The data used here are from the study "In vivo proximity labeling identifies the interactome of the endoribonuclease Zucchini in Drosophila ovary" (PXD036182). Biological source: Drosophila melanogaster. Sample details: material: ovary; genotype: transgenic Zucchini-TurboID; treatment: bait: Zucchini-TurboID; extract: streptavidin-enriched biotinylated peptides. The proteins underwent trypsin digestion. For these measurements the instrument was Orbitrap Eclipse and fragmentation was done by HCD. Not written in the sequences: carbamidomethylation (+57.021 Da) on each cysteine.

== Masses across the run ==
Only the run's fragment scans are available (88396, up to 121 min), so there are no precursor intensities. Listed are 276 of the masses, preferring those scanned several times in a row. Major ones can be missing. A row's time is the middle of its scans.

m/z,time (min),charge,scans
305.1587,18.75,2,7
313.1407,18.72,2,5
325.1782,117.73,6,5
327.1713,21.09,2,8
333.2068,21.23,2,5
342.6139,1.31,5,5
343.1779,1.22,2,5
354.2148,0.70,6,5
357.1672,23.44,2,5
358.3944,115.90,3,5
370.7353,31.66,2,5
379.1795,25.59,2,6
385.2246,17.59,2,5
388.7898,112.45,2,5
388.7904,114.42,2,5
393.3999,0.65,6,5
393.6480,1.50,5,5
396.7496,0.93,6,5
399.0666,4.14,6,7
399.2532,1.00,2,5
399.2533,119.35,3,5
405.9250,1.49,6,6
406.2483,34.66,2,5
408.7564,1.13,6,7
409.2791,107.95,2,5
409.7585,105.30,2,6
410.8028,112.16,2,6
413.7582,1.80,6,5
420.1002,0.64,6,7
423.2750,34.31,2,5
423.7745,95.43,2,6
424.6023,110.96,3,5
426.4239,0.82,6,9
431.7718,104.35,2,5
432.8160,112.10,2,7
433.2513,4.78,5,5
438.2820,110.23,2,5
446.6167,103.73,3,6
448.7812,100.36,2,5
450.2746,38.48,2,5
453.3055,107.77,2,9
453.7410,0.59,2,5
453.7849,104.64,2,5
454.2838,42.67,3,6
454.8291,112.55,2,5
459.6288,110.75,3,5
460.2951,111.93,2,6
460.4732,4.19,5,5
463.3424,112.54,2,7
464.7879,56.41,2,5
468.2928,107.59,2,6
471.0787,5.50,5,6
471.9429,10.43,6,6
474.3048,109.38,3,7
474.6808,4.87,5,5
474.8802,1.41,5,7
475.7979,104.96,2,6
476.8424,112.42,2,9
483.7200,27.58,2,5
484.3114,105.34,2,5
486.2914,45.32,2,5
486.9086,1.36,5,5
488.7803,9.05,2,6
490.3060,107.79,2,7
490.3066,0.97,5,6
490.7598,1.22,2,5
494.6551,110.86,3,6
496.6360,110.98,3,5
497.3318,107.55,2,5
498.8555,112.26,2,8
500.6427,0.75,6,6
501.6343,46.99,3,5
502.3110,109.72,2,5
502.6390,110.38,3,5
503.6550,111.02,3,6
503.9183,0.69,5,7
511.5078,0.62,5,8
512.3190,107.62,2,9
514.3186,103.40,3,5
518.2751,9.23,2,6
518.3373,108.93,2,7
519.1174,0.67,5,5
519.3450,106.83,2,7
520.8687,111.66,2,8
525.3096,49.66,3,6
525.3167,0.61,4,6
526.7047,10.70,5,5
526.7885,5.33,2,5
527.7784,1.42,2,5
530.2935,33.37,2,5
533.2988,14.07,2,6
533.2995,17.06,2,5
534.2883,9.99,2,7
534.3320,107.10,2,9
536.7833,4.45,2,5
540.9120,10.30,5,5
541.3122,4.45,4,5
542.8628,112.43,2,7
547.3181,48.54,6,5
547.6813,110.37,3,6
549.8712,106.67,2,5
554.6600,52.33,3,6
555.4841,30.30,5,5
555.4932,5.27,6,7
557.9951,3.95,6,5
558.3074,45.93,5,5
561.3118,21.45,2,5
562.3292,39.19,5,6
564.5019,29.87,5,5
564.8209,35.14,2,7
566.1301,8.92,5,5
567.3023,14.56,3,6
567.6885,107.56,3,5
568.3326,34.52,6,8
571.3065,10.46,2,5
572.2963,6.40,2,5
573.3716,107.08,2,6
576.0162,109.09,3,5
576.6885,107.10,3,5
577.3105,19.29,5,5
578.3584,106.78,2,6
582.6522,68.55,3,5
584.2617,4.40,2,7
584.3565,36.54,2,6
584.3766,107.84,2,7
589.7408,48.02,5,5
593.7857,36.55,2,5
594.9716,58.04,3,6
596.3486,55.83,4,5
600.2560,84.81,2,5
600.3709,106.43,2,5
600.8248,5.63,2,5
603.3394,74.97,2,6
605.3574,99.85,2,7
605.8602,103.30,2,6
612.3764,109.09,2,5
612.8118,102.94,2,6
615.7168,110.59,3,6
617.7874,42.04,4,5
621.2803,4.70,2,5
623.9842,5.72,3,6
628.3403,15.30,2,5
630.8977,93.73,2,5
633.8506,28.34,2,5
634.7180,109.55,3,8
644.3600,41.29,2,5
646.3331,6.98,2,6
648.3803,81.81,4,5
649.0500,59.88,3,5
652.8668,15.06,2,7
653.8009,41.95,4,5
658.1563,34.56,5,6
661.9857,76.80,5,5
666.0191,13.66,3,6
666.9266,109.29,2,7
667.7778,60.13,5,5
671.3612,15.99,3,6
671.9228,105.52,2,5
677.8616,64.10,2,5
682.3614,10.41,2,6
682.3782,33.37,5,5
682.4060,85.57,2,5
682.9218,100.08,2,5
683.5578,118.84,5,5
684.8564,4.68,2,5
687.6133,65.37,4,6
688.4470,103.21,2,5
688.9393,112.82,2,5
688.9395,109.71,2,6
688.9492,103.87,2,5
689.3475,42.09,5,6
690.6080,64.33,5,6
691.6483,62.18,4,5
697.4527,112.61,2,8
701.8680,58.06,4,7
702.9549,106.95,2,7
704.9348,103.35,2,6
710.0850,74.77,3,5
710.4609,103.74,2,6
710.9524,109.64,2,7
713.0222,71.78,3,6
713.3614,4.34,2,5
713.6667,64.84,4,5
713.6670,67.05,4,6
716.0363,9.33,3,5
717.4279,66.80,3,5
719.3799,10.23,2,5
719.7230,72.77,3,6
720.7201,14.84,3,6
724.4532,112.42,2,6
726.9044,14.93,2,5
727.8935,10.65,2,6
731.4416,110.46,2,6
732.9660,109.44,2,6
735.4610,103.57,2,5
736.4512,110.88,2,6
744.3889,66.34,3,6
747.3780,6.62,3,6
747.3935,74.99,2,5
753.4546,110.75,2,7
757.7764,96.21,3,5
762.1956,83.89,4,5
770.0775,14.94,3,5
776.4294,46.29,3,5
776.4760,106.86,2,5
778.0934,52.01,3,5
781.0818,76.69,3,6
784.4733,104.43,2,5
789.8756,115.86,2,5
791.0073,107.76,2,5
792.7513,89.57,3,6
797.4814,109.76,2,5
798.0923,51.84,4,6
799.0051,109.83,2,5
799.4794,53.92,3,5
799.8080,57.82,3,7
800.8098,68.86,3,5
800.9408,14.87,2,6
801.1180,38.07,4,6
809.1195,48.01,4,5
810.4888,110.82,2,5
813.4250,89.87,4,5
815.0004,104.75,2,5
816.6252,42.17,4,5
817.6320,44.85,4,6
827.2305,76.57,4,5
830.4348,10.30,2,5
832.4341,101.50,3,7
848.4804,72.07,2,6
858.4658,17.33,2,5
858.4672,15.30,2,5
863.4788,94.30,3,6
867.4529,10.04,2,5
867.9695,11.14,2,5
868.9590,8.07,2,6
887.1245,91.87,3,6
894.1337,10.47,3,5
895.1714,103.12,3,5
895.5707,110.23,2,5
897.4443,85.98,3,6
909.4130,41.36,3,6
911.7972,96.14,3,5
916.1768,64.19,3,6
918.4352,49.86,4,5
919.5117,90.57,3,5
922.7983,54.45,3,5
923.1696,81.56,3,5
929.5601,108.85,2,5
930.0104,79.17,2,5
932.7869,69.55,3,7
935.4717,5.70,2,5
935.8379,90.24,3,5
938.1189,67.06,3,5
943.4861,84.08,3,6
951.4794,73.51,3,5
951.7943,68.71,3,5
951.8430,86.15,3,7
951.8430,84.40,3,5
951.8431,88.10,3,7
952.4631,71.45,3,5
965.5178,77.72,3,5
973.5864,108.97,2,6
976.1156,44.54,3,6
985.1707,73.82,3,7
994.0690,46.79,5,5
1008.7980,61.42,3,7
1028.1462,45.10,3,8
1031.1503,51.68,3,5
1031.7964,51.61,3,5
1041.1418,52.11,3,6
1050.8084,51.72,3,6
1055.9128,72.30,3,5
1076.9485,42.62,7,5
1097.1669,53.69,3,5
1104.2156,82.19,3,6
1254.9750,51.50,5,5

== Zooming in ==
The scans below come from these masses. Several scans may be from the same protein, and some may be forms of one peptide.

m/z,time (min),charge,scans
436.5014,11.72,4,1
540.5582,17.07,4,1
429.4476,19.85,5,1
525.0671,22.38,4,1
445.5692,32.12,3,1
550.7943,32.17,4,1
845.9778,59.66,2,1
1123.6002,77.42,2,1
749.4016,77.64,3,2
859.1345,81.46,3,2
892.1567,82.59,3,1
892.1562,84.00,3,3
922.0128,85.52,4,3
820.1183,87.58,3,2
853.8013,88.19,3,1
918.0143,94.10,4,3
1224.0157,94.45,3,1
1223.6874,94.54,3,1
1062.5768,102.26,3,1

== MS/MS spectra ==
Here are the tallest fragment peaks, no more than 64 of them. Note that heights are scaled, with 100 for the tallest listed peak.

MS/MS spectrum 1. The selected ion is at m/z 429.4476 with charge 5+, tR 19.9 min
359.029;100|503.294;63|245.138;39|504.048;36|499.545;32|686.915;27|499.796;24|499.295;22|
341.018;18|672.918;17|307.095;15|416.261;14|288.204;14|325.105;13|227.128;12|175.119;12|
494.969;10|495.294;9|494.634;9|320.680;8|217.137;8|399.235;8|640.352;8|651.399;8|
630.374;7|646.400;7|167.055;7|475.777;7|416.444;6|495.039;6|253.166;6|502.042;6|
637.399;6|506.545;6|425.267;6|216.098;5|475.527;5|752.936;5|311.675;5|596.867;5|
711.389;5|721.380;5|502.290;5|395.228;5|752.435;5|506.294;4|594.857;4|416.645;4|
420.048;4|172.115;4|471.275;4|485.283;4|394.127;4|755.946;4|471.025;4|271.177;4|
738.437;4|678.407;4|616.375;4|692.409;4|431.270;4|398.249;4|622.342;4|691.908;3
Match: MLRYCKVIRVIAHSQIR
Reliability: 0.99
Annotation: 175.119: y1 | 217.137: a2 | 271.177: y2-NH3 | 288.204: y2 | 311.675: y5-H2O^2+ | 320.680: y5^2+ | 398.249: y10^3+ | 399.235: y3-NH3 | 416.261: y3 | 431.270: y11^3+ | 485.283: y4-H2O | 503.294: y4 | 596.867: y10^2+ | 622.342: y5-H2O | 637.399: y11-H2O^2+ | 640.352: y5 | 646.400: y11^2+ | 711.389: y6 | 752.435: b12^2+ | 752.936: b12^2+ iso1

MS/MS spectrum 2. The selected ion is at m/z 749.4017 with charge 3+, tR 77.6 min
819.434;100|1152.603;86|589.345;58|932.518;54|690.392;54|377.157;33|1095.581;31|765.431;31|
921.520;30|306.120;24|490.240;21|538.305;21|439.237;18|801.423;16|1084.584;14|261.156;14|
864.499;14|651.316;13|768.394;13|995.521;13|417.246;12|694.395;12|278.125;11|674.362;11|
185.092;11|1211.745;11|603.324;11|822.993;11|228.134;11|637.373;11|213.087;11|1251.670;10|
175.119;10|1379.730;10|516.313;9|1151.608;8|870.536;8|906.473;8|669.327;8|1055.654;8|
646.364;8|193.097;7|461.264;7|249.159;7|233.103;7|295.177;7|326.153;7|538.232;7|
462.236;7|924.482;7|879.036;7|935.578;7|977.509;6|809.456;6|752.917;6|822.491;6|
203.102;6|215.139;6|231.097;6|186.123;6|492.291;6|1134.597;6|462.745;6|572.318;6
Match: ETPPMIVVGAVGYIETPFGLR
Reliability: 0.99
Annotation: 175.119: y1 | 203.102: a2 | 213.087: b2-H2O | 228.134: VGA internal | 231.097: b2 | 295.177: y5^2+ | 326.153: PPM internal | 439.237: PPMI internal | 492.291: y4 | 538.232: b5-H2O | 538.305: PPMIV internal | 572.318: y5-NH3 | 589.345: y5 | 637.373: PPMIVV internal | 651.316: b6-H2O | 669.327: b6 | 690.392: y6 | 768.394: b7 | 801.423: y7-H2O | 819.434: y7 | 906.473: b9-H2O | 924.482: b9 | 932.518: y8 | 977.509: b10-H2O | 995.521: b10 | 1095.581: y9 | 1134.597: y10-H2O | 1151.608: b12 | 1152.603: y10 | 1251.670: y11 | 1379.730: y13

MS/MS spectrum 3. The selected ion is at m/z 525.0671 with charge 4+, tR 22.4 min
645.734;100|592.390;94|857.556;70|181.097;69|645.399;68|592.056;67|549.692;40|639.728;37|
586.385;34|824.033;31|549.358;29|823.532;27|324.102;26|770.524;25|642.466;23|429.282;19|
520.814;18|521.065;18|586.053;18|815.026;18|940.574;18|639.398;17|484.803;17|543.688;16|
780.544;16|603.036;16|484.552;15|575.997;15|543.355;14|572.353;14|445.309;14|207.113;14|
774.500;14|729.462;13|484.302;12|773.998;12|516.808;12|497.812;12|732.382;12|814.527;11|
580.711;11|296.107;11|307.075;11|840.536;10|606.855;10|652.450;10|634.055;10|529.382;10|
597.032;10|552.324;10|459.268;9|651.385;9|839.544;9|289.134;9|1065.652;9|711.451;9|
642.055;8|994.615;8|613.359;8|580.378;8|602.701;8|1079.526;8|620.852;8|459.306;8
Match: YCKVIRVIAHSQIRLIK
Reliability: 0.99
Annotation: 289.134: CK internal | 296.107: a2 | 324.102: b2 | 429.282: y7^2+ | 484.302: y16^4+ | 484.552: y16^4+ iso1 | 484.803: y16^4+ iso2 | 497.812: y8^2+ | 516.808: b8^2+ | 520.814: precursor-NH3^4+ | 521.065: precursor-NH3^4+ iso1 | 529.382: y4 | 549.358: y14^3+ | 549.692: y14^3+ iso1 | 552.324: b9^2+ | 592.056: y15^3+ | 592.390: y15^3+ iso1 | 613.359: b15^3+ | 620.852: b10^2+ | 642.466: y5 | 645.399: y16^3+ | 645.734: y16^3+ iso1 | 770.524: y6 | 773.998: y13^2+ | 774.500: y13^2+ iso1 | 814.527: y14-H2O^2+ | 815.026: y14-NH3^2+ | 823.532: y14^2+ | 824.033: y14^2+ iso1 | 839.544: y7-H2O | 840.536: y7-NH3 | 857.556: y7 | 994.615: y8 | 1065.652: y9

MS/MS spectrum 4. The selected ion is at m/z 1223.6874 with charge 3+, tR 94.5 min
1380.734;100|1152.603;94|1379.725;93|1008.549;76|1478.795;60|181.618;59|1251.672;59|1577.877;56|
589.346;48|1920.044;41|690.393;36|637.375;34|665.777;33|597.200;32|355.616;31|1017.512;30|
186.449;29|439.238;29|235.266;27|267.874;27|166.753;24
Compared with scan 2, this peptide measures about 1422.86 Da heavier. Recurring here: scan 2's y5, y6, y10, y11 and y13.
Match: INKKEVVEAVTVLETPPMIVVGAVGYIETPFGLR
Reliability: 0.60
Close rivals: anything else [0.40]
Annotation: 439.238: PPMI internal | 589.346: y5 | 637.375: PPMIVV internal | 690.393: y6 | 1008.549: y19^2+ | 1152.603: y10 | 1251.672: y11 | 1379.725: y13 | 1380.734: y13 iso1 | 1478.795: y14 | 1577.877: y15

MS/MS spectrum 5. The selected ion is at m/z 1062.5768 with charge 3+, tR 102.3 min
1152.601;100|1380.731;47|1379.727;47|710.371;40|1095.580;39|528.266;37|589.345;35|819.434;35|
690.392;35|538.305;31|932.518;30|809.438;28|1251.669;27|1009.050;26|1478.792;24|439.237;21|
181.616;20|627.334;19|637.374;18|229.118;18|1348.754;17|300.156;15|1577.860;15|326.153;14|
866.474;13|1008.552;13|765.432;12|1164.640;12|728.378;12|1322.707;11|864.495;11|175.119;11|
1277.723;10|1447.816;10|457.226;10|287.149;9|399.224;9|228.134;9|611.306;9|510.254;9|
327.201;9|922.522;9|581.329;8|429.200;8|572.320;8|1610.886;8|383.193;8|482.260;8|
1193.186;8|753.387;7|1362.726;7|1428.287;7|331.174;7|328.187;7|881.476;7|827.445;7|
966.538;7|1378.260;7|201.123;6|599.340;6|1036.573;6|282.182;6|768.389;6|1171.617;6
Compared with scan 2, the neutral mass is about 939.53 Da heavier. Shared peaks include scan 2's y5, y6, y7, y8, y9, y10, y11 and y13.
Match: EVVEAVTVLETPPMIVVGAVGYIETPFGLR
Reliability: 0.99
Annotation: 175.119: y1 | 201.123: a2 | 228.134: VGA internal | 229.118: b2 | 300.156: VEA internal | 326.153: PPM internal | 327.201: VVGA internal | 328.187: b3 | 399.224: VVEA internal | 439.237: PPMI internal | 457.226: b4 | 510.254: b5-H2O | 528.266: b5 | 538.305: PPMIV internal | 572.320: y5-NH3 | 589.345: y5 | 599.340: a6 | 627.334: b6 | 637.374: PPMIVV internal | 690.392: y6 | 710.371: b7-H2O | 728.378: b7 | 809.438: b8-H2O | 819.434: y7 | 827.445: b8 | 922.522: b9-H2O | 932.518: y8 | 1008.552: y19^2+ | 1009.050: y19^2+ iso1 | 1095.580: y9 | 1152.601: y10 | 1171.617: y22-NH3^2+ | 1251.669: y11 | 1322.707: y12 | 1379.727: y13 | 1380.731: y13 iso1 | 1478.792: y14 | 1577.860: y15

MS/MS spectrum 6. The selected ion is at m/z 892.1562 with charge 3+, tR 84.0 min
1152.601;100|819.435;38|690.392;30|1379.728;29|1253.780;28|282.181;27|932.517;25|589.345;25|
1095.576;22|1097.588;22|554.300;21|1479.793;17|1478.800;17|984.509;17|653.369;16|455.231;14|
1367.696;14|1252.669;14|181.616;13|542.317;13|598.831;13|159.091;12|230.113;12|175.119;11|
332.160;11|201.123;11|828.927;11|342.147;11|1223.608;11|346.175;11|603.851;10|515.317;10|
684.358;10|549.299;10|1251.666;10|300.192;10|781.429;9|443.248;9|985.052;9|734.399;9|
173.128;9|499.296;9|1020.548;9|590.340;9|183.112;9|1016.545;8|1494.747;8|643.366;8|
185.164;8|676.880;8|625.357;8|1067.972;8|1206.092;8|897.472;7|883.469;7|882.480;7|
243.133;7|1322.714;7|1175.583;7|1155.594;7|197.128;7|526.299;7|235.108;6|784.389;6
Compared with scan 2, this peptide measures about 428.26 Da heavier. Shared peaks include scan 2's y5, y6, y7, y8, y9, y10, y11 and y13. Moved by the same mass: scan 2's b6 to 1097.588 (b10 here).
Match: VTVLETPPM(ox)IVVGAVGYIETPFGLR
Reliability: 0.95
Annotation: 173.128: a2 | 175.119: y1 | 183.112: b2-H2O | 201.123: b2 | 243.133: LE internal | 282.181: b3-H2O | 300.192: b3 | 342.147: PPM(ox) internal | 346.175: TPF internal | 443.248: TVLE internal | 455.231: PPM(ox)I internal | 542.317: b5 | 554.300: PPM(ox)IV internal | 589.345: y5 | 625.357: b6-H2O | 643.366: b6 | 653.369: PPM(ox)IVV internal | 690.392: y6 | 819.435: y7 | 932.517: y8 | 984.509: b9 | 1016.545: y19^2+ | 1095.576: y9 | 1097.588: b10 | 1152.601: y10 | 1251.666: y11 | 1252.669: y11 iso1 | 1322.714: y12 | 1379.728: y13 | 1478.800: y14 | 1479.793: y14 iso1

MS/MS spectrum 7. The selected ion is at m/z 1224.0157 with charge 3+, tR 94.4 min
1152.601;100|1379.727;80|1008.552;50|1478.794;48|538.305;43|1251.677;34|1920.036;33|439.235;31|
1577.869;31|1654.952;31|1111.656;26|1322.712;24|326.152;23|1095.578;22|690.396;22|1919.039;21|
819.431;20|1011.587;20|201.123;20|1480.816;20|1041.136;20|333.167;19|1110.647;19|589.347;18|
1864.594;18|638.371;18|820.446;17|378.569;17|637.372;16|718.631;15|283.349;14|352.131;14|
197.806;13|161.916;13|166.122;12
Match: INKKEVVEAVTVLETPPMIVVGAVGYIETPFGLR via the M+1 peak
Reliability: 0.90
Annotation: 201.123: VT internal | 326.152: PPM internal | 439.235: PPMI internal | 538.305: PPMIV internal | 589.347: y5 | 637.372: PPMIVV internal | 638.371: PPMIVV internal iso1 | 690.396: y6 | 819.431: y7 | 1008.552: y19^2+ | 1011.587: b9 | 1095.578: y9 | 1110.647: b10 | 1111.656: b10 iso1 | 1152.601: y10 | 1251.677: y11 | 1322.712: y12 | 1379.727: y13 | 1478.794: y14 | 1577.869: y15 | 1919.039: y18 | 1920.036: y18 iso1

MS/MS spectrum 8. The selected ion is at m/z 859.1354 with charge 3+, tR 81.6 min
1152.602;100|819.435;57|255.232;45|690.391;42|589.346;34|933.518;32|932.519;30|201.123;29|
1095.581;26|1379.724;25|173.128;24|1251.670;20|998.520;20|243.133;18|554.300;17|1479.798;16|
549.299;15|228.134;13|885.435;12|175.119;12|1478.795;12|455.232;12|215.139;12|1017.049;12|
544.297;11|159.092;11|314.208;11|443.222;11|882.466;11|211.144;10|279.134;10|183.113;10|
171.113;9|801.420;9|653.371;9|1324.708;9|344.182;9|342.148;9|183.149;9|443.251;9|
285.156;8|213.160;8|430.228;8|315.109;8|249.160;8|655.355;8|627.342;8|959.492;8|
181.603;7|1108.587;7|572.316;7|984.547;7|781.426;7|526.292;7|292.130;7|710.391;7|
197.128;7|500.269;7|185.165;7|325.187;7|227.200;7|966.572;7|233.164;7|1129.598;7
Against scan 6, the neutral mass is about 99.06 Da lighter. Recurring here: that scan's y6, y7, y8, y9, y10, y11, y13 and y14. Shifted by that mass: scan 6's b3 to 201.123 (b2 here), b5 to 443.251 (b4 here), b6 to 544.297 (b5 here), b9 to 885.435 (b8 here), b10 to 998.520 (b9 here).
Match: TVLETPPM(ox)IVVGAVGYIETPFGLR
Reliability: 0.98
Annotation: 171.113: AV internal | 173.128: a2 | 175.119: y1 | 183.113: b2-H2O | 185.165: VL-CO internal | 201.123: b2 | 213.160: VL internal | 215.139: LE-CO internal | 228.134: VGA internal | 243.133: LE internal | 285.156: GAVG internal | 314.208: b3 | 342.148: PPM(ox) internal | 344.182: LET internal | 443.251: b4 | 455.232: PPM(ox)I internal | 544.297: b5 | 554.300: PPM(ox)IV internal | 572.316: y5-NH3 | 589.346: y5 | 653.371: PPM(ox)IVV internal | 690.391: y6 | 801.420: y7-H2O | 819.435: y7 | 885.435: b8 | 932.519: y8 | 933.518: y8 iso1 | 998.520: b9 | 1095.581: y9 | 1152.602: y10 | 1251.670: y11 | 1324.708: b13 | 1379.724: y13 | 1478.795: y14 | 1479.798: y14 iso1

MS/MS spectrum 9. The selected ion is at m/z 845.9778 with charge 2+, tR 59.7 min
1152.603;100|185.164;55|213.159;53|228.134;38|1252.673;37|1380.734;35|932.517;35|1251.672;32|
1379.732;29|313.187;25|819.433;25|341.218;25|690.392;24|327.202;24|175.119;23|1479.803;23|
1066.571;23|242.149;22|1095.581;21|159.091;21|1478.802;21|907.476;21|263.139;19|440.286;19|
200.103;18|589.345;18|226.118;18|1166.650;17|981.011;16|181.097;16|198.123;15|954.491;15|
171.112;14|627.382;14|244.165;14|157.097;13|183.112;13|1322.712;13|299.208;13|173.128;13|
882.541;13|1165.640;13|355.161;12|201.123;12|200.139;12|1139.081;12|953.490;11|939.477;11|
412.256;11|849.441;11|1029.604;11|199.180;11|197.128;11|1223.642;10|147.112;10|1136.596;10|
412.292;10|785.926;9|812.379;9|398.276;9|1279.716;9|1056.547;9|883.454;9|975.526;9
Against scan 2, this peptide measures about 555.24 Da lighter. The peaks in common include that scan's y5, y6, y7, y8, y9, y10, y11 and y13. Moved by the same mass: that scan's b10 to 440.286 (b5 here).
Match: IVVGAVGYIETPFGLR
Reliability: 0.99
Annotation: 175.119: y1 | 185.164: a2 | 213.159: b2 | 228.134: VGA internal | 327.202: VVGA internal | 412.292: a5 | 440.286: b5 | 589.345: y5 | 690.392: y6 | 819.433: y7 | 932.517: y8 | 1095.581: y9 | 1152.603: y10 | 1251.672: y11 | 1252.673: y11 iso1 | 1322.712: y12 | 1379.732: y13 | 1380.734: y13 iso1 | 1478.802: y14 | 1479.803: y14 iso1

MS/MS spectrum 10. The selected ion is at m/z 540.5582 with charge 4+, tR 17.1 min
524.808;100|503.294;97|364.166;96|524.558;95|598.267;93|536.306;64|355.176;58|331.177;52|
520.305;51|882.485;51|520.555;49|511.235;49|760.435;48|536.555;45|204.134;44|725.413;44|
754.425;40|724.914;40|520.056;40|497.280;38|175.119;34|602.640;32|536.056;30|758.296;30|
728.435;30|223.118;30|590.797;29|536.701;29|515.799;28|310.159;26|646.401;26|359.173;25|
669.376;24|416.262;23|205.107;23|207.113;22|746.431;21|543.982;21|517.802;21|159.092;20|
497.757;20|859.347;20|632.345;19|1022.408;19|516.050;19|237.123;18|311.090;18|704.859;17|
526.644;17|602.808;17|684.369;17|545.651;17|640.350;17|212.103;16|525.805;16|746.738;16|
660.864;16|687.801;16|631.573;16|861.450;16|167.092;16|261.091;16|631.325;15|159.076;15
Against scan 1, this peptide measures about 16.00 Da heavier. Shared peaks include scan 1's y1, y3, y4, y5 and y11^2+. Moved by the same mass, divided by the ion's charge: scan 1's b12^2+ to 760.435.
Match: M(ox)LRYCKVIRVIAHSQIR
Reliability: 0.90
Annotation: 175.119: y1 | 416.262: y3 | 503.294: y4 | 524.558: precursor-CH4SO^4+ | 524.808: precursor-CH4SO^4+ iso1 | 536.056: precursor-H2O^4+ | 536.306: precursor-NH3^4+ | 536.555: precursor-NH3^4+ iso1 | 640.350: y5 | 646.401: y11^2+ | 724.914: b11^2+ | 725.413: b11^2+ iso1 | 760.435: b12^2+

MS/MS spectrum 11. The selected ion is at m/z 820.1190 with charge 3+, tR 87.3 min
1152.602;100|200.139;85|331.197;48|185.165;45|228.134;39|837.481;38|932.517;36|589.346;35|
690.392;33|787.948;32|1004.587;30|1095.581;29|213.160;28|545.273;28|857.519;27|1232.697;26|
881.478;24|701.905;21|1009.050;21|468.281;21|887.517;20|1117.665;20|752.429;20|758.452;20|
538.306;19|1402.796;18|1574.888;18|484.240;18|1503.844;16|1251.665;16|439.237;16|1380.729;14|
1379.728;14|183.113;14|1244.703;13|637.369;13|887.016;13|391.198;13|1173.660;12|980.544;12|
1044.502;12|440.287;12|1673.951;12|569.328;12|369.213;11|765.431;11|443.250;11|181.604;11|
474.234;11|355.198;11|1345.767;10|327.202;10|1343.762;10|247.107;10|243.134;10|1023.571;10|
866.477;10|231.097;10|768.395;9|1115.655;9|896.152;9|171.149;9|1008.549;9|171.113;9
Compared with scan 2, this peptide measures about 212.15 Da heavier. Shared peaks include scan 2's y5, y6, y8, y9, y10, y11 and y13. Moved by the same mass: scan 2's b2 to 443.250 (b4 here), b6 to 881.478 (b8 here), b7 to 980.544 (b9 here).
Match: VLETPPMIVVGAVGYIETPFGLR
Reliability: 0.99
Annotation: 185.165: a2 | 213.160: b2 | 228.134: VGA internal | 327.202: VVGA internal | 391.198: AVGY internal | 439.237: PPMI internal | 443.250: b4 | 538.306: PPMIV internal | 589.346: y5 | 637.369: PPMIVV internal | 690.392: y6 | 768.395: b7 | 881.478: b8 | 932.517: y8 | 980.544: b9 | 1008.549: y19^2+ | 1009.050: y19^2+ iso1 | 1095.581: y9 | 1152.602: y10 | 1251.665: y11 | 1379.728: y13 | 1380.729: y13 iso1

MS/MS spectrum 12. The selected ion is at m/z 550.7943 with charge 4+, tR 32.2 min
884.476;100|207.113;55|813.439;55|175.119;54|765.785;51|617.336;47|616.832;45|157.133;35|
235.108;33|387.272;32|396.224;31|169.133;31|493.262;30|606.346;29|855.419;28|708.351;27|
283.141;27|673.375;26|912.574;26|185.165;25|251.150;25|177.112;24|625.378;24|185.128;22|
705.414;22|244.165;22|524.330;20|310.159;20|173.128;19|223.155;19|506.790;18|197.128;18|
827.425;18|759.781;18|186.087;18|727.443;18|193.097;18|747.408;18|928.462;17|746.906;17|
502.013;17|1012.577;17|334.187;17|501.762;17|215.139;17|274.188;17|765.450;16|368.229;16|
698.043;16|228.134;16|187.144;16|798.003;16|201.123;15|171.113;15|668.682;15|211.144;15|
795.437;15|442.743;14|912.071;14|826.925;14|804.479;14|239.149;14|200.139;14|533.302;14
Match: PVHLTCFIGYKAGMTHIVR
Reliability: 0.99
Annotation: 169.133: a2 | 175.119: y1 | 197.128: b2 | 274.188: y2 | 334.187: b3 | 387.272: y3 | 442.743: y8^2+ | 501.762: y17^4+ | 502.013: y17^4+ iso1 | 506.790: y9^2+ | 524.330: y4 | 616.832: y11^2+ | 617.336: y11^2+ iso1 | 625.378: y5 | 668.682: y17^3+ | 673.375: y12^2+ | 708.351: b6 | 746.906: y13^2+ | 747.408: y13^2+ iso1 | 795.437: y7-H2O | 813.439: y7 | 826.925: y14^2+ | 827.425: a7 | 855.419: b7 | 884.476: y8 | 1012.577: y9

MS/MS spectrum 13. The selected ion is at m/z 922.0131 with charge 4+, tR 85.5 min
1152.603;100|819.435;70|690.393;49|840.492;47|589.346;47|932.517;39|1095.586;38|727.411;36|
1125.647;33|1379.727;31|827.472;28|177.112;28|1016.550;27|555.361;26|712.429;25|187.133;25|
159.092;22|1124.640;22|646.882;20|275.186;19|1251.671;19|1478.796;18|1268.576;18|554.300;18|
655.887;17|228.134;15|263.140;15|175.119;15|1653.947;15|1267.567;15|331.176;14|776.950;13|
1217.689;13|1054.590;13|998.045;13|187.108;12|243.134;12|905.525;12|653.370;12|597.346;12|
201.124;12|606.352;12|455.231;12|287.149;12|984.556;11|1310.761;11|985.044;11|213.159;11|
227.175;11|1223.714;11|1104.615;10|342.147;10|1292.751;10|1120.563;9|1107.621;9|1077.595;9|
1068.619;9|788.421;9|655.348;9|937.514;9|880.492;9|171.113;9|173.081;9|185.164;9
Against scan 6, this peptide measures about 1010.58 Da heavier. Shared peaks include scan 6's y7, y8, y9, y10, y11, y13, y14 and y19^2+. Shifted by that mass: scan 6's b3 to 1310.761 (b12 here), b6 to 1653.947 (b15 here).
Match: INKKEVVEAVTVLETPPM(ox)IVVGAVGYIETPFGLR
Reliability: 0.99
Annotation: 171.113: AV internal | 175.119: y1 | 185.164: VL-CO internal | 201.124: VT internal | 213.159: VL internal | 228.134: b2 | 243.134: LE internal | 342.147: PPM(ox) internal | 455.231: PPM(ox)I internal | 554.300: PPM(ox)IV internal | 589.346: y5 | 597.346: b11-H2O^2+ | 606.352: b11^2+ | 646.882: b12-H2O^2+ | 653.370: PPM(ox)IVV internal | 655.887: b12^2+ | 690.393: y6 | 712.429: b6 | 776.950: b14^2+ | 819.435: y7 | 827.472: b15^2+ | 932.517: y8 | 984.556: y19-CH4SO^2+ | 998.045: b18^2+ | 1016.550: y19^2+ | 1054.590: b19^2+ | 1095.586: y9 | 1152.603: y10 | 1217.689: b23^2+ | 1251.671: y11 | 1292.751: b12-H2O | 1310.761: b12 | 1379.727: y13 | 1478.796: y14 | 1653.947: b15

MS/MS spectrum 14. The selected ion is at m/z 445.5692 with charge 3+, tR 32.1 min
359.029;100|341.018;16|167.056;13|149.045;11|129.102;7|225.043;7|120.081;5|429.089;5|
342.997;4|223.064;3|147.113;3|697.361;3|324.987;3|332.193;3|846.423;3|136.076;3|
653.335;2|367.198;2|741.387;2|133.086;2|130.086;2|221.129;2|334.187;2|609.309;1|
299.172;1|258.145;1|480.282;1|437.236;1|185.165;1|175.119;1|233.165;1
Match: PVHLTCFIGYK
Reliability: 0.90
Annotation: 120.081: imm F | 129.102: y1-H2O | 130.086: y1-NH3 | 136.076: imm Y | 147.113: y1 | 334.187: b3 | 367.198: y3 | 480.282: y4

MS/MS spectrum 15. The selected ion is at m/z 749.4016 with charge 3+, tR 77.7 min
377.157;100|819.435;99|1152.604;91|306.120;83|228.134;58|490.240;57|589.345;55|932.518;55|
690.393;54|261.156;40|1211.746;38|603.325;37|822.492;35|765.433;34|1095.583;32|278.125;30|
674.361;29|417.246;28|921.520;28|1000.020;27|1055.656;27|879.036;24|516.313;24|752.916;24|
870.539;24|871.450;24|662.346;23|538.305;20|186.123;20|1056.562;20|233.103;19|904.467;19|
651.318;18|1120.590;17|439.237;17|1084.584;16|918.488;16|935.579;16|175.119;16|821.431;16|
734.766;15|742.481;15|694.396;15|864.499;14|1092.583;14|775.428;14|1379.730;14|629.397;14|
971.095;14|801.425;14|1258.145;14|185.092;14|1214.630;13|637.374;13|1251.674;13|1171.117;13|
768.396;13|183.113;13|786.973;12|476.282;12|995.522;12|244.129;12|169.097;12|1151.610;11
Same precursor as scan 2 and at about the same time. The peaks in common include scan 2's y5, y6, y7, y8, y9, y10, y11 and y13.
Match: ETPPMIVVGAVGYIETPFGLR
Reliability: 0.99
Annotation: 175.119: y1 | 228.134: VGA internal | 439.237: PPMI internal | 538.305: PPMIV internal | 589.345: y5 | 637.374: PPMIVV internal | 651.318: b6-H2O | 690.393: y6 | 768.396: b7 | 801.425: y7-H2O | 819.435: y7 | 932.518: y8 | 995.522: b10 | 1095.583: y9 | 1151.610: b12 | 1152.604: y10 | 1251.674: y11 | 1379.730: y13

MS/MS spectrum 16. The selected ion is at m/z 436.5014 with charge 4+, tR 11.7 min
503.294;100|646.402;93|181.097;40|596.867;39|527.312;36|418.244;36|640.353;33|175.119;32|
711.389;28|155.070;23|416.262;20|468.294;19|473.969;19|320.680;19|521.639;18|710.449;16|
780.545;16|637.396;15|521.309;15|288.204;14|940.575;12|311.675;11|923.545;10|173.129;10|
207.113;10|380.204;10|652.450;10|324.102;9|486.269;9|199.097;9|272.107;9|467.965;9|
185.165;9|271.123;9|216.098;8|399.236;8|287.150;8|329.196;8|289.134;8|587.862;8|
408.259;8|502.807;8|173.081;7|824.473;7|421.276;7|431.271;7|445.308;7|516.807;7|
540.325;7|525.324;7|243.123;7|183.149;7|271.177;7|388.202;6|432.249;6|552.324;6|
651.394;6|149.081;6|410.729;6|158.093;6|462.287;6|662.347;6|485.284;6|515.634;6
Compared with scan 3, the neutral mass is about 354.26 Da lighter. Recurring here: scan 3's b2, b8^2+ and b9^2+. Moved by the same mass: that scan's y4 to 175.119 (y1 here), y5 to 288.204 (y2 here), y6 to 416.262 (y3 here), y7 to 503.294 (y4 here), y8 to 640.353 (y5 here).
Match: YCKVIRVIAHSQIR
Reliability: 0.99
Annotation: 158.093: y1-NH3 | 175.119: y1 | 216.098: SQ internal | 271.177: y2-NH3 | 288.204: y2 | 289.134: CK internal | 311.675: y5-H2O^2+ | 320.680: y5^2+ | 324.102: b2 | 388.202: CKV internal | 399.236: y3-NH3 | 410.729: b6^2+ | 416.262: y3 | 431.271: y11^3+ | 432.249: precursor-NH3^4+ | 473.969: y12^3+ | 485.284: y4-H2O | 486.269: y4-NH3 | 503.294: y4 | 516.807: b8^2+ | 527.312: y13^3+ | 540.325: y9^2+ | 552.324: b9^2+ | 587.862: y10-H2O^2+ | 596.867: y10^2+ | 637.396: y11-H2O^2+ | 640.353: y5 | 646.402: y11^2+ | 710.449: y12^2+ | 711.389: y6 | 824.473: y7 | 923.545: y8

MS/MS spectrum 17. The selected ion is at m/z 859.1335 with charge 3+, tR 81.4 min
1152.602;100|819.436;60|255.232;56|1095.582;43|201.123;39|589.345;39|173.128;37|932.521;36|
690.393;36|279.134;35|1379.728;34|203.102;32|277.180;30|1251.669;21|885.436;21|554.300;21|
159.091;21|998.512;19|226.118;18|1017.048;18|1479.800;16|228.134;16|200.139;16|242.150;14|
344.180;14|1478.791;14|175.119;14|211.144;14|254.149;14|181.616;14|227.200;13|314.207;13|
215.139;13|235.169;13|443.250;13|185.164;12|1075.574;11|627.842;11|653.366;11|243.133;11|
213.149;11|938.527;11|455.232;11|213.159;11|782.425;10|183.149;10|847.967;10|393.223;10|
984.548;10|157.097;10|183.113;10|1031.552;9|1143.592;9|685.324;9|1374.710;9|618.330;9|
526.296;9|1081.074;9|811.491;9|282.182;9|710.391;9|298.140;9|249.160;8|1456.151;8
Same precursor as scan 8 and at about the same time. Recurring here: scan 8's y6, y7, y8, y9, y10, y11, y13 and y14.
Match: TVLETPPM(ox)IVVGAVGYIETPFGLR
Reliability: 0.95
Annotation: 157.097: VG internal | 173.128: a2 | 175.119: y1 | 183.113: b2-H2O | 185.164: VL-CO internal | 201.123: b2 | 213.159: VL internal | 215.139: LE-CO internal | 228.134: VGA internal | 243.133: LE internal | 314.207: b3 | 344.180: LET internal | 443.250: b4 | 455.232: PPM(ox)I internal | 554.300: PPM(ox)IV internal | 589.345: y5 | 653.366: PPM(ox)IVV internal | 690.393: y6 | 819.436: y7 | 885.436: b8 | 932.521: y8 | 998.512: b9 | 1095.582: y9 | 1152.602: y10 | 1251.669: y11 | 1379.728: y13 | 1478.791: y14 | 1479.800: y14 iso1

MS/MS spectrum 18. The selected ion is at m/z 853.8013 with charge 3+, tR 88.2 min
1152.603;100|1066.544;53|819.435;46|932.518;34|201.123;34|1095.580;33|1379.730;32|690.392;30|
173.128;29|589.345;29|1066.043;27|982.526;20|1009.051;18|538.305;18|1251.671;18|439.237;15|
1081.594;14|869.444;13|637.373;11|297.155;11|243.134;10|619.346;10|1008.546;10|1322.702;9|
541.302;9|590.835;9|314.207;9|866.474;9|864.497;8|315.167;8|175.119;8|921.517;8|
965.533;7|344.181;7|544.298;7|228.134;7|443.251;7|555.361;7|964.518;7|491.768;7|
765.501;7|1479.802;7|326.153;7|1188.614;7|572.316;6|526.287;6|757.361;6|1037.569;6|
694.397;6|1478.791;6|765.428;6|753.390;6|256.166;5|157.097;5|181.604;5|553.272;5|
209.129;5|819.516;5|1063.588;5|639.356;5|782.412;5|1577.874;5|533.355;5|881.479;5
Compared with scan 17, the neutral mass is about 16.00 Da lighter. The peaks in common include that scan's y6, y7, y8, y9, y10, y11, y13 and y14. Moved by the same mass: scan 17's b8 to 869.444, b9 to 982.526.
Match: TVLETPPMIVVGAVGYIETPFGLR
Reliability: 0.99
Annotation: 157.097: VG internal | 173.128: a2 | 175.119: y1 | 201.123: b2 | 228.134: VGA internal | 243.134: LE internal | 256.166: VVG internal | 314.207: b3 | 326.153: PPM internal | 344.181: LET internal | 439.237: PPMI internal | 443.251: b4 | 526.287: b5-H2O | 538.305: PPMIV internal | 544.298: b5 | 572.316: y5-NH3 | 589.345: y5 | 637.373: PPMIVV internal | 690.392: y6 | 819.435: y7 | 869.444: b8 | 932.518: y8 | 964.518: b9-H2O | 982.526: b9 | 1008.546: y19^2+ | 1009.051: y19^2+ iso1 | 1063.588: b10-H2O | 1081.594: b10 | 1095.580: y9 | 1152.603: y10 | 1251.671: y11 | 1322.702: y12 | 1379.730: y13 | 1478.791: y14 | 1479.802: y14 iso1 | 1577.874: y15

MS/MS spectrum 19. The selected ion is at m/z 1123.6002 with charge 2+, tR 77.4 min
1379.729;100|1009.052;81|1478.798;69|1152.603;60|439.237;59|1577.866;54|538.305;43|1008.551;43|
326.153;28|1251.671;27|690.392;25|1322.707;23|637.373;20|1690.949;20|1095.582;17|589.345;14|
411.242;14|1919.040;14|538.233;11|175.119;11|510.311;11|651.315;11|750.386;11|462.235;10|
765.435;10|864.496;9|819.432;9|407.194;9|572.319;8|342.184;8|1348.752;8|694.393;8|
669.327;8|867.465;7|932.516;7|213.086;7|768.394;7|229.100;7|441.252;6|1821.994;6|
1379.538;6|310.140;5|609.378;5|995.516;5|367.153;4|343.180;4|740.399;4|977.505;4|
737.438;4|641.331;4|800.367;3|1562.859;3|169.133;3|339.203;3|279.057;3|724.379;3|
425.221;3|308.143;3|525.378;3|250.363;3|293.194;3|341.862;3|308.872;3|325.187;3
The same neutral mass as scan 2, at another charge and at about the same time. Recurring here: that scan's y5, y6, y7, y8, y9, y10, y11 and y13.
Match: ETPPMIVVGAVGYIETPFGLR
Reliability: 0.99
Annotation: 175.119: y1 | 213.086: b2-H2O | 229.100: PM internal | 310.140: b3-H2O | 326.153: PPM internal | 342.184: PMI internal | 407.194: b4-H2O | 439.237: PPMI internal | 441.252: PMIV internal | 538.233: b5-H2O | 538.305: PPMIV internal | 572.319: y5-NH3 | 589.345: y5 | 637.373: PPMIVV internal | 641.331: a6 | 651.315: b6-H2O | 669.327: b6 | 690.392: y6 | 740.399: a7 | 750.386: b7-H2O | 768.394: b7 | 819.432: y7 | 867.465: b8 | 932.516: y8 | 977.505: b10-H2O | 995.516: b10 | 1008.551: y19^2+ | 1009.052: y19^2+ iso1 | 1095.582: y9 | 1152.603: y10 | 1251.671: y11 | 1322.707: y12 | 1379.729: y13 | 1478.798: y14 | 1577.866: y15 | 1690.949: y16 | 1821.994: y17 | 1919.040: y18

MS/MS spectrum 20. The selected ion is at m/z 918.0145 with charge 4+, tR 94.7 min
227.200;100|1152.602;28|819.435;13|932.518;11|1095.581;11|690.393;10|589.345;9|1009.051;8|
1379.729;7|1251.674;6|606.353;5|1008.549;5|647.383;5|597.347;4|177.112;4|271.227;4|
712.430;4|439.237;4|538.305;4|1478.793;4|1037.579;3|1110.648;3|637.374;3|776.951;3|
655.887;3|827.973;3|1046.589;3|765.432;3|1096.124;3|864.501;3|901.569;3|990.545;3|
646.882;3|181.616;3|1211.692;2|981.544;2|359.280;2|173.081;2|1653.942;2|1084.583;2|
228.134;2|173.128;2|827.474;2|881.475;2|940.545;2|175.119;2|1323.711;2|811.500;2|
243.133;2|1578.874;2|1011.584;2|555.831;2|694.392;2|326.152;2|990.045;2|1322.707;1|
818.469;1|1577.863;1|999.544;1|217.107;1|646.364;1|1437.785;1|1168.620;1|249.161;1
Against scan 13, the neutral mass is about 15.99 Da lighter. The peaks in common include scan 13's y6, y7, y8, y9, y10, y11, y13 and y14. Shifted by that mass, divided by the ion's charge: that scan's b18^2+ to 990.045, b19^2+ to 1046.589, y19^2+ to 1008.549.
Match: INKKEVVEAVTVLETPPMIVVGAVGYIETPFGLR
Reliability: 0.99
Annotation: 175.119: y1 | 228.134: b2 | 243.133: LE internal | 326.152: PPM internal | 439.237: PPMI internal | 538.305: PPMIV internal | 555.831: b10^2+ | 589.345: y5 | 597.347: b11-H2O^2+ | 606.353: b11^2+ | 637.374: PPMIVV internal | 646.882: b12-H2O^2+ | 655.887: b12^2+ | 690.393: y6 | 712.430: b6 | 776.951: b14^2+ | 811.500: b7 | 818.469: b15-H2O^2+ | 819.435: y7 | 827.474: b15^2+ | 827.973: b15^2+ iso1 | 932.518: y8 | 940.545: b8 | 990.045: b18^2+ | 990.545: b18^2+ iso1 | 999.544: y19-H2O^2+ | 1008.549: y19^2+ | 1009.051: y19^2+ iso1 | 1011.584: b9 | 1037.579: b19-H2O^2+ | 1046.589: b19^2+ | 1095.581: y9 | 1096.124: b20^2+ | 1110.648: b10 | 1152.602: y10 | 1211.692: b11 | 1251.674: y11 | 1322.707: y12 | 1323.711: y12 iso1 | 1379.729: y13 | 1478.793: y14 | 1577.863: y15 | 1578.874: y15 iso1 | 1653.942: b15

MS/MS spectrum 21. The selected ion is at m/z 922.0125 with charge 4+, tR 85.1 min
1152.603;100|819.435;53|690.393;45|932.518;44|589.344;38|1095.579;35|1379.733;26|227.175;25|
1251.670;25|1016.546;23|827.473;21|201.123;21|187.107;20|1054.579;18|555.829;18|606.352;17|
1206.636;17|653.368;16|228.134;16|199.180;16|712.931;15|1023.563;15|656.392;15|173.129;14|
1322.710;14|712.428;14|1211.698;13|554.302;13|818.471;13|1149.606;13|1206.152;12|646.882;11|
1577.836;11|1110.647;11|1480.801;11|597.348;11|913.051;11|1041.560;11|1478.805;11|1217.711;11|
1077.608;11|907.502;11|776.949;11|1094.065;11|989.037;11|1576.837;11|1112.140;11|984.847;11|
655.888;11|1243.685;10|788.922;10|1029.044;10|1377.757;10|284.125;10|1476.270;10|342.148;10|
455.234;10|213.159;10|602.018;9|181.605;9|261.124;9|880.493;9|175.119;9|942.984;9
The same precursor as scan 13 and at about the same time. Shared peaks include scan 13's y7, y8, y9, y10, y11, y13, y14 and y19^2+.
Match: INKKEVVEAVTVLETPPM(ox)IVVGAVGYIETPFGLR
Reliability: 0.99
Annotation: 173.129: VT-CO internal | 175.119: y1 | 201.123: VT internal | 213.159: VL internal | 228.134: b2 | 342.148: PPM(ox) internal | 455.234: PPM(ox)I internal | 554.302: PPM(ox)IV internal | 555.829: b10^2+ | 589.344: y5 | 597.348: b11-H2O^2+ | 606.352: b11^2+ | 646.882: b12-H2O^2+ | 653.368: PPM(ox)IVV internal | 655.888: b12^2+ | 656.392: b12^2+ iso1 | 690.393: y6 | 712.428: b6 | 776.949: b14^2+ | 818.471: b15-H2O^2+ | 819.435: y7 | 827.473: b15^2+ | 932.518: y8 | 989.037: b18-H2O^2+ | 1016.546: y19^2+ | 1054.579: b19^2+ | 1095.579: y9 | 1110.647: b10 | 1152.603: y10 | 1211.698: b11 | 1251.670: y11 | 1322.710: y12 | 1379.733: y13 | 1478.805: y14

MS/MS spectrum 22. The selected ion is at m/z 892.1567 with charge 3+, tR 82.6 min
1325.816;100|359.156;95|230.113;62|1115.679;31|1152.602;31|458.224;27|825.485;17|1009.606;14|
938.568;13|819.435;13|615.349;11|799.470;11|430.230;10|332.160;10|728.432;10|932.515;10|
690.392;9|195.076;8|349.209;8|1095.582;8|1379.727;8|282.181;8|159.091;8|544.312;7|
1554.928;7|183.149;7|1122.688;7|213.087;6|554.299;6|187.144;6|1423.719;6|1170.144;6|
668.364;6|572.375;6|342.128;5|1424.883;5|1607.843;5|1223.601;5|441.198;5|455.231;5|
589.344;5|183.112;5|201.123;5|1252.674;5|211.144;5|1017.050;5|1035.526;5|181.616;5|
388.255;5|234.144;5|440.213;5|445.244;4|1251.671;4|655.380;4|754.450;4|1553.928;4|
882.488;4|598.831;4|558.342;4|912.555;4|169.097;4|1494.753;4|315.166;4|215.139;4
Same precursor as scan 6. The peaks in common include scan 6's y5, y6, y7, y8, y9, y10, y11 and y13.
Match: VTVLETPPM(ox)IVVGAVGYIETPFGLR
Reliability: 0.85
Close rivals: anything else [0.15]
Annotation: 183.112: b2-H2O | 201.123: b2 | 282.181: b3-H2O | 589.344: y5 | 690.392: y6 | 819.435: y7 | 932.515: y8 | 1095.582: y9 | 1152.602: y10 | 1251.671: y11 | 1252.674: y11 iso1 | 1379.727: y13

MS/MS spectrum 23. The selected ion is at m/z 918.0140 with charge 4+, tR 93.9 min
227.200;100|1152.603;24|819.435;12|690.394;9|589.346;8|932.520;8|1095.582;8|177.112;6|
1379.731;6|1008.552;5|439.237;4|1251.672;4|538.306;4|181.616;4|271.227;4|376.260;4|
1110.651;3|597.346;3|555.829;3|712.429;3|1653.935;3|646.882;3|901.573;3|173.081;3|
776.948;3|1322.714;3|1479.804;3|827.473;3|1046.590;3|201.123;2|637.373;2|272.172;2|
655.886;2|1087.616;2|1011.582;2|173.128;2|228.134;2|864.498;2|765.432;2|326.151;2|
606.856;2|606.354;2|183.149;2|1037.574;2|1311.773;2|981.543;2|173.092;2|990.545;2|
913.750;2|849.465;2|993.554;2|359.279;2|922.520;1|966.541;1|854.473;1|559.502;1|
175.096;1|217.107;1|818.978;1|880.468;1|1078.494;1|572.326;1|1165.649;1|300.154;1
Same precursor as scan 20. Shared peaks include scan 20's y7, y8, y9, y10, y11, y12, y13 and y19^2+.
Match: INKKEVVEAVTVLETPPMIVVGAVGYIETPFGLR
Reliability: 0.99
Annotation: 173.128: VT-CO internal | 201.123: VT internal | 228.134: b2 | 300.154: VEA internal | 326.151: PPM internal | 439.237: PPMI internal | 538.306: PPMIV internal | 555.829: b10^2+ | 589.346: y5 | 597.346: b11-H2O^2+ | 606.354: b11^2+ | 606.856: b11^2+ iso1 | 637.373: PPMIVV internal | 646.882: b12-H2O^2+ | 655.886: b12^2+ | 690.394: y6 | 712.429: b6 | 776.948: b14^2+ | 819.435: y7 | 827.473: b15^2+ | 913.750: precursor-NH3^4+ | 932.520: y8 | 1008.552: y19^2+ | 1011.582: b9 | 1037.574: b19-H2O^2+ | 1046.590: b19^2+ | 1087.616: b20-NH3^2+ | 1095.582: y9 | 1110.651: b10 | 1152.603: y10 | 1165.649: b33^3+ | 1251.672: y11 | 1322.714: y12 | 1379.731: y13 | 1653.935: b15

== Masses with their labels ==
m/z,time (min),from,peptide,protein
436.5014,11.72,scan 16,YCKVIRVIAHSQIR,RpL3
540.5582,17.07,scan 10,M(ox)LRYCKVIRVIAHSQIR,RpL3
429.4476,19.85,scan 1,MLRYCKVIRVIAHSQIR,RpL3
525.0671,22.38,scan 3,YCKVIRVIAHSQIRLIK,RpL3
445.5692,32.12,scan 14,PVHLTCFIGYK,RpL3
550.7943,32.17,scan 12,PVHLTCFIGYKAGMTHIVR,RpL3
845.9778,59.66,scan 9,IVVGAVGYIETPFGLR,RpL3
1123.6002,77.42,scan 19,ETPPMIVVGAVGYIETPFGLR,RpL3
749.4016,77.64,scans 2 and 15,ETPPMIVVGAVGYIETPFGLR,RpL3
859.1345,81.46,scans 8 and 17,TVLETPPM(ox)IVVGAVGYIETPFGLR,RpL3
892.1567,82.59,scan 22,VTVLETPPM(ox)IVVGAVGYIETPFGLR,RpL3
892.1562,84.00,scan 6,VTVLETPPM(ox)IVVGAVGYIETPFGLR,RpL3
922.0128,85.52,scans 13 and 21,INKKEVVEAVTVLETPPM(ox)IVVGAVGYIETPFGLR,RpL3
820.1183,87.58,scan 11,VLETPPMIVVGAVGYIETPFGLR,RpL3
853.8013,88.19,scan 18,TVLETPPMIVVGAVGYIETPFGLR,RpL3
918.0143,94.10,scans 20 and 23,INKKEVVEAVTVLETPPMIVVGAVGYIETPFGLR,RpL3
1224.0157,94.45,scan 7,INKKEVVEAVTVLETPPMIVVGAVGYIETPFGLR via the M+1 peak,RpL3
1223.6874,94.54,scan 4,INKKEVVEAVTVLETPPMIVVGAVGYIETPFGLR (uncertain),"RpL3, if the peptide is right"
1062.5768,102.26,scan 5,EVVEAVTVLETPPMIVVGAVGYIETPFGLR,RpL3

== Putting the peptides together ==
- Scans 1, 2, 3, 5, 6, 7, 8, 9, 10, 11, 12, 13, 14, 15, 16, 17, 18, 19, 20, 21, 22 and 23: 12 peptides of Large ribosomal subunit protein uL3 (RpL3, O16797). These scans cover residues 40-58, 67-100 and 153-172 of its 416 residues. Scan 4 may belong here too.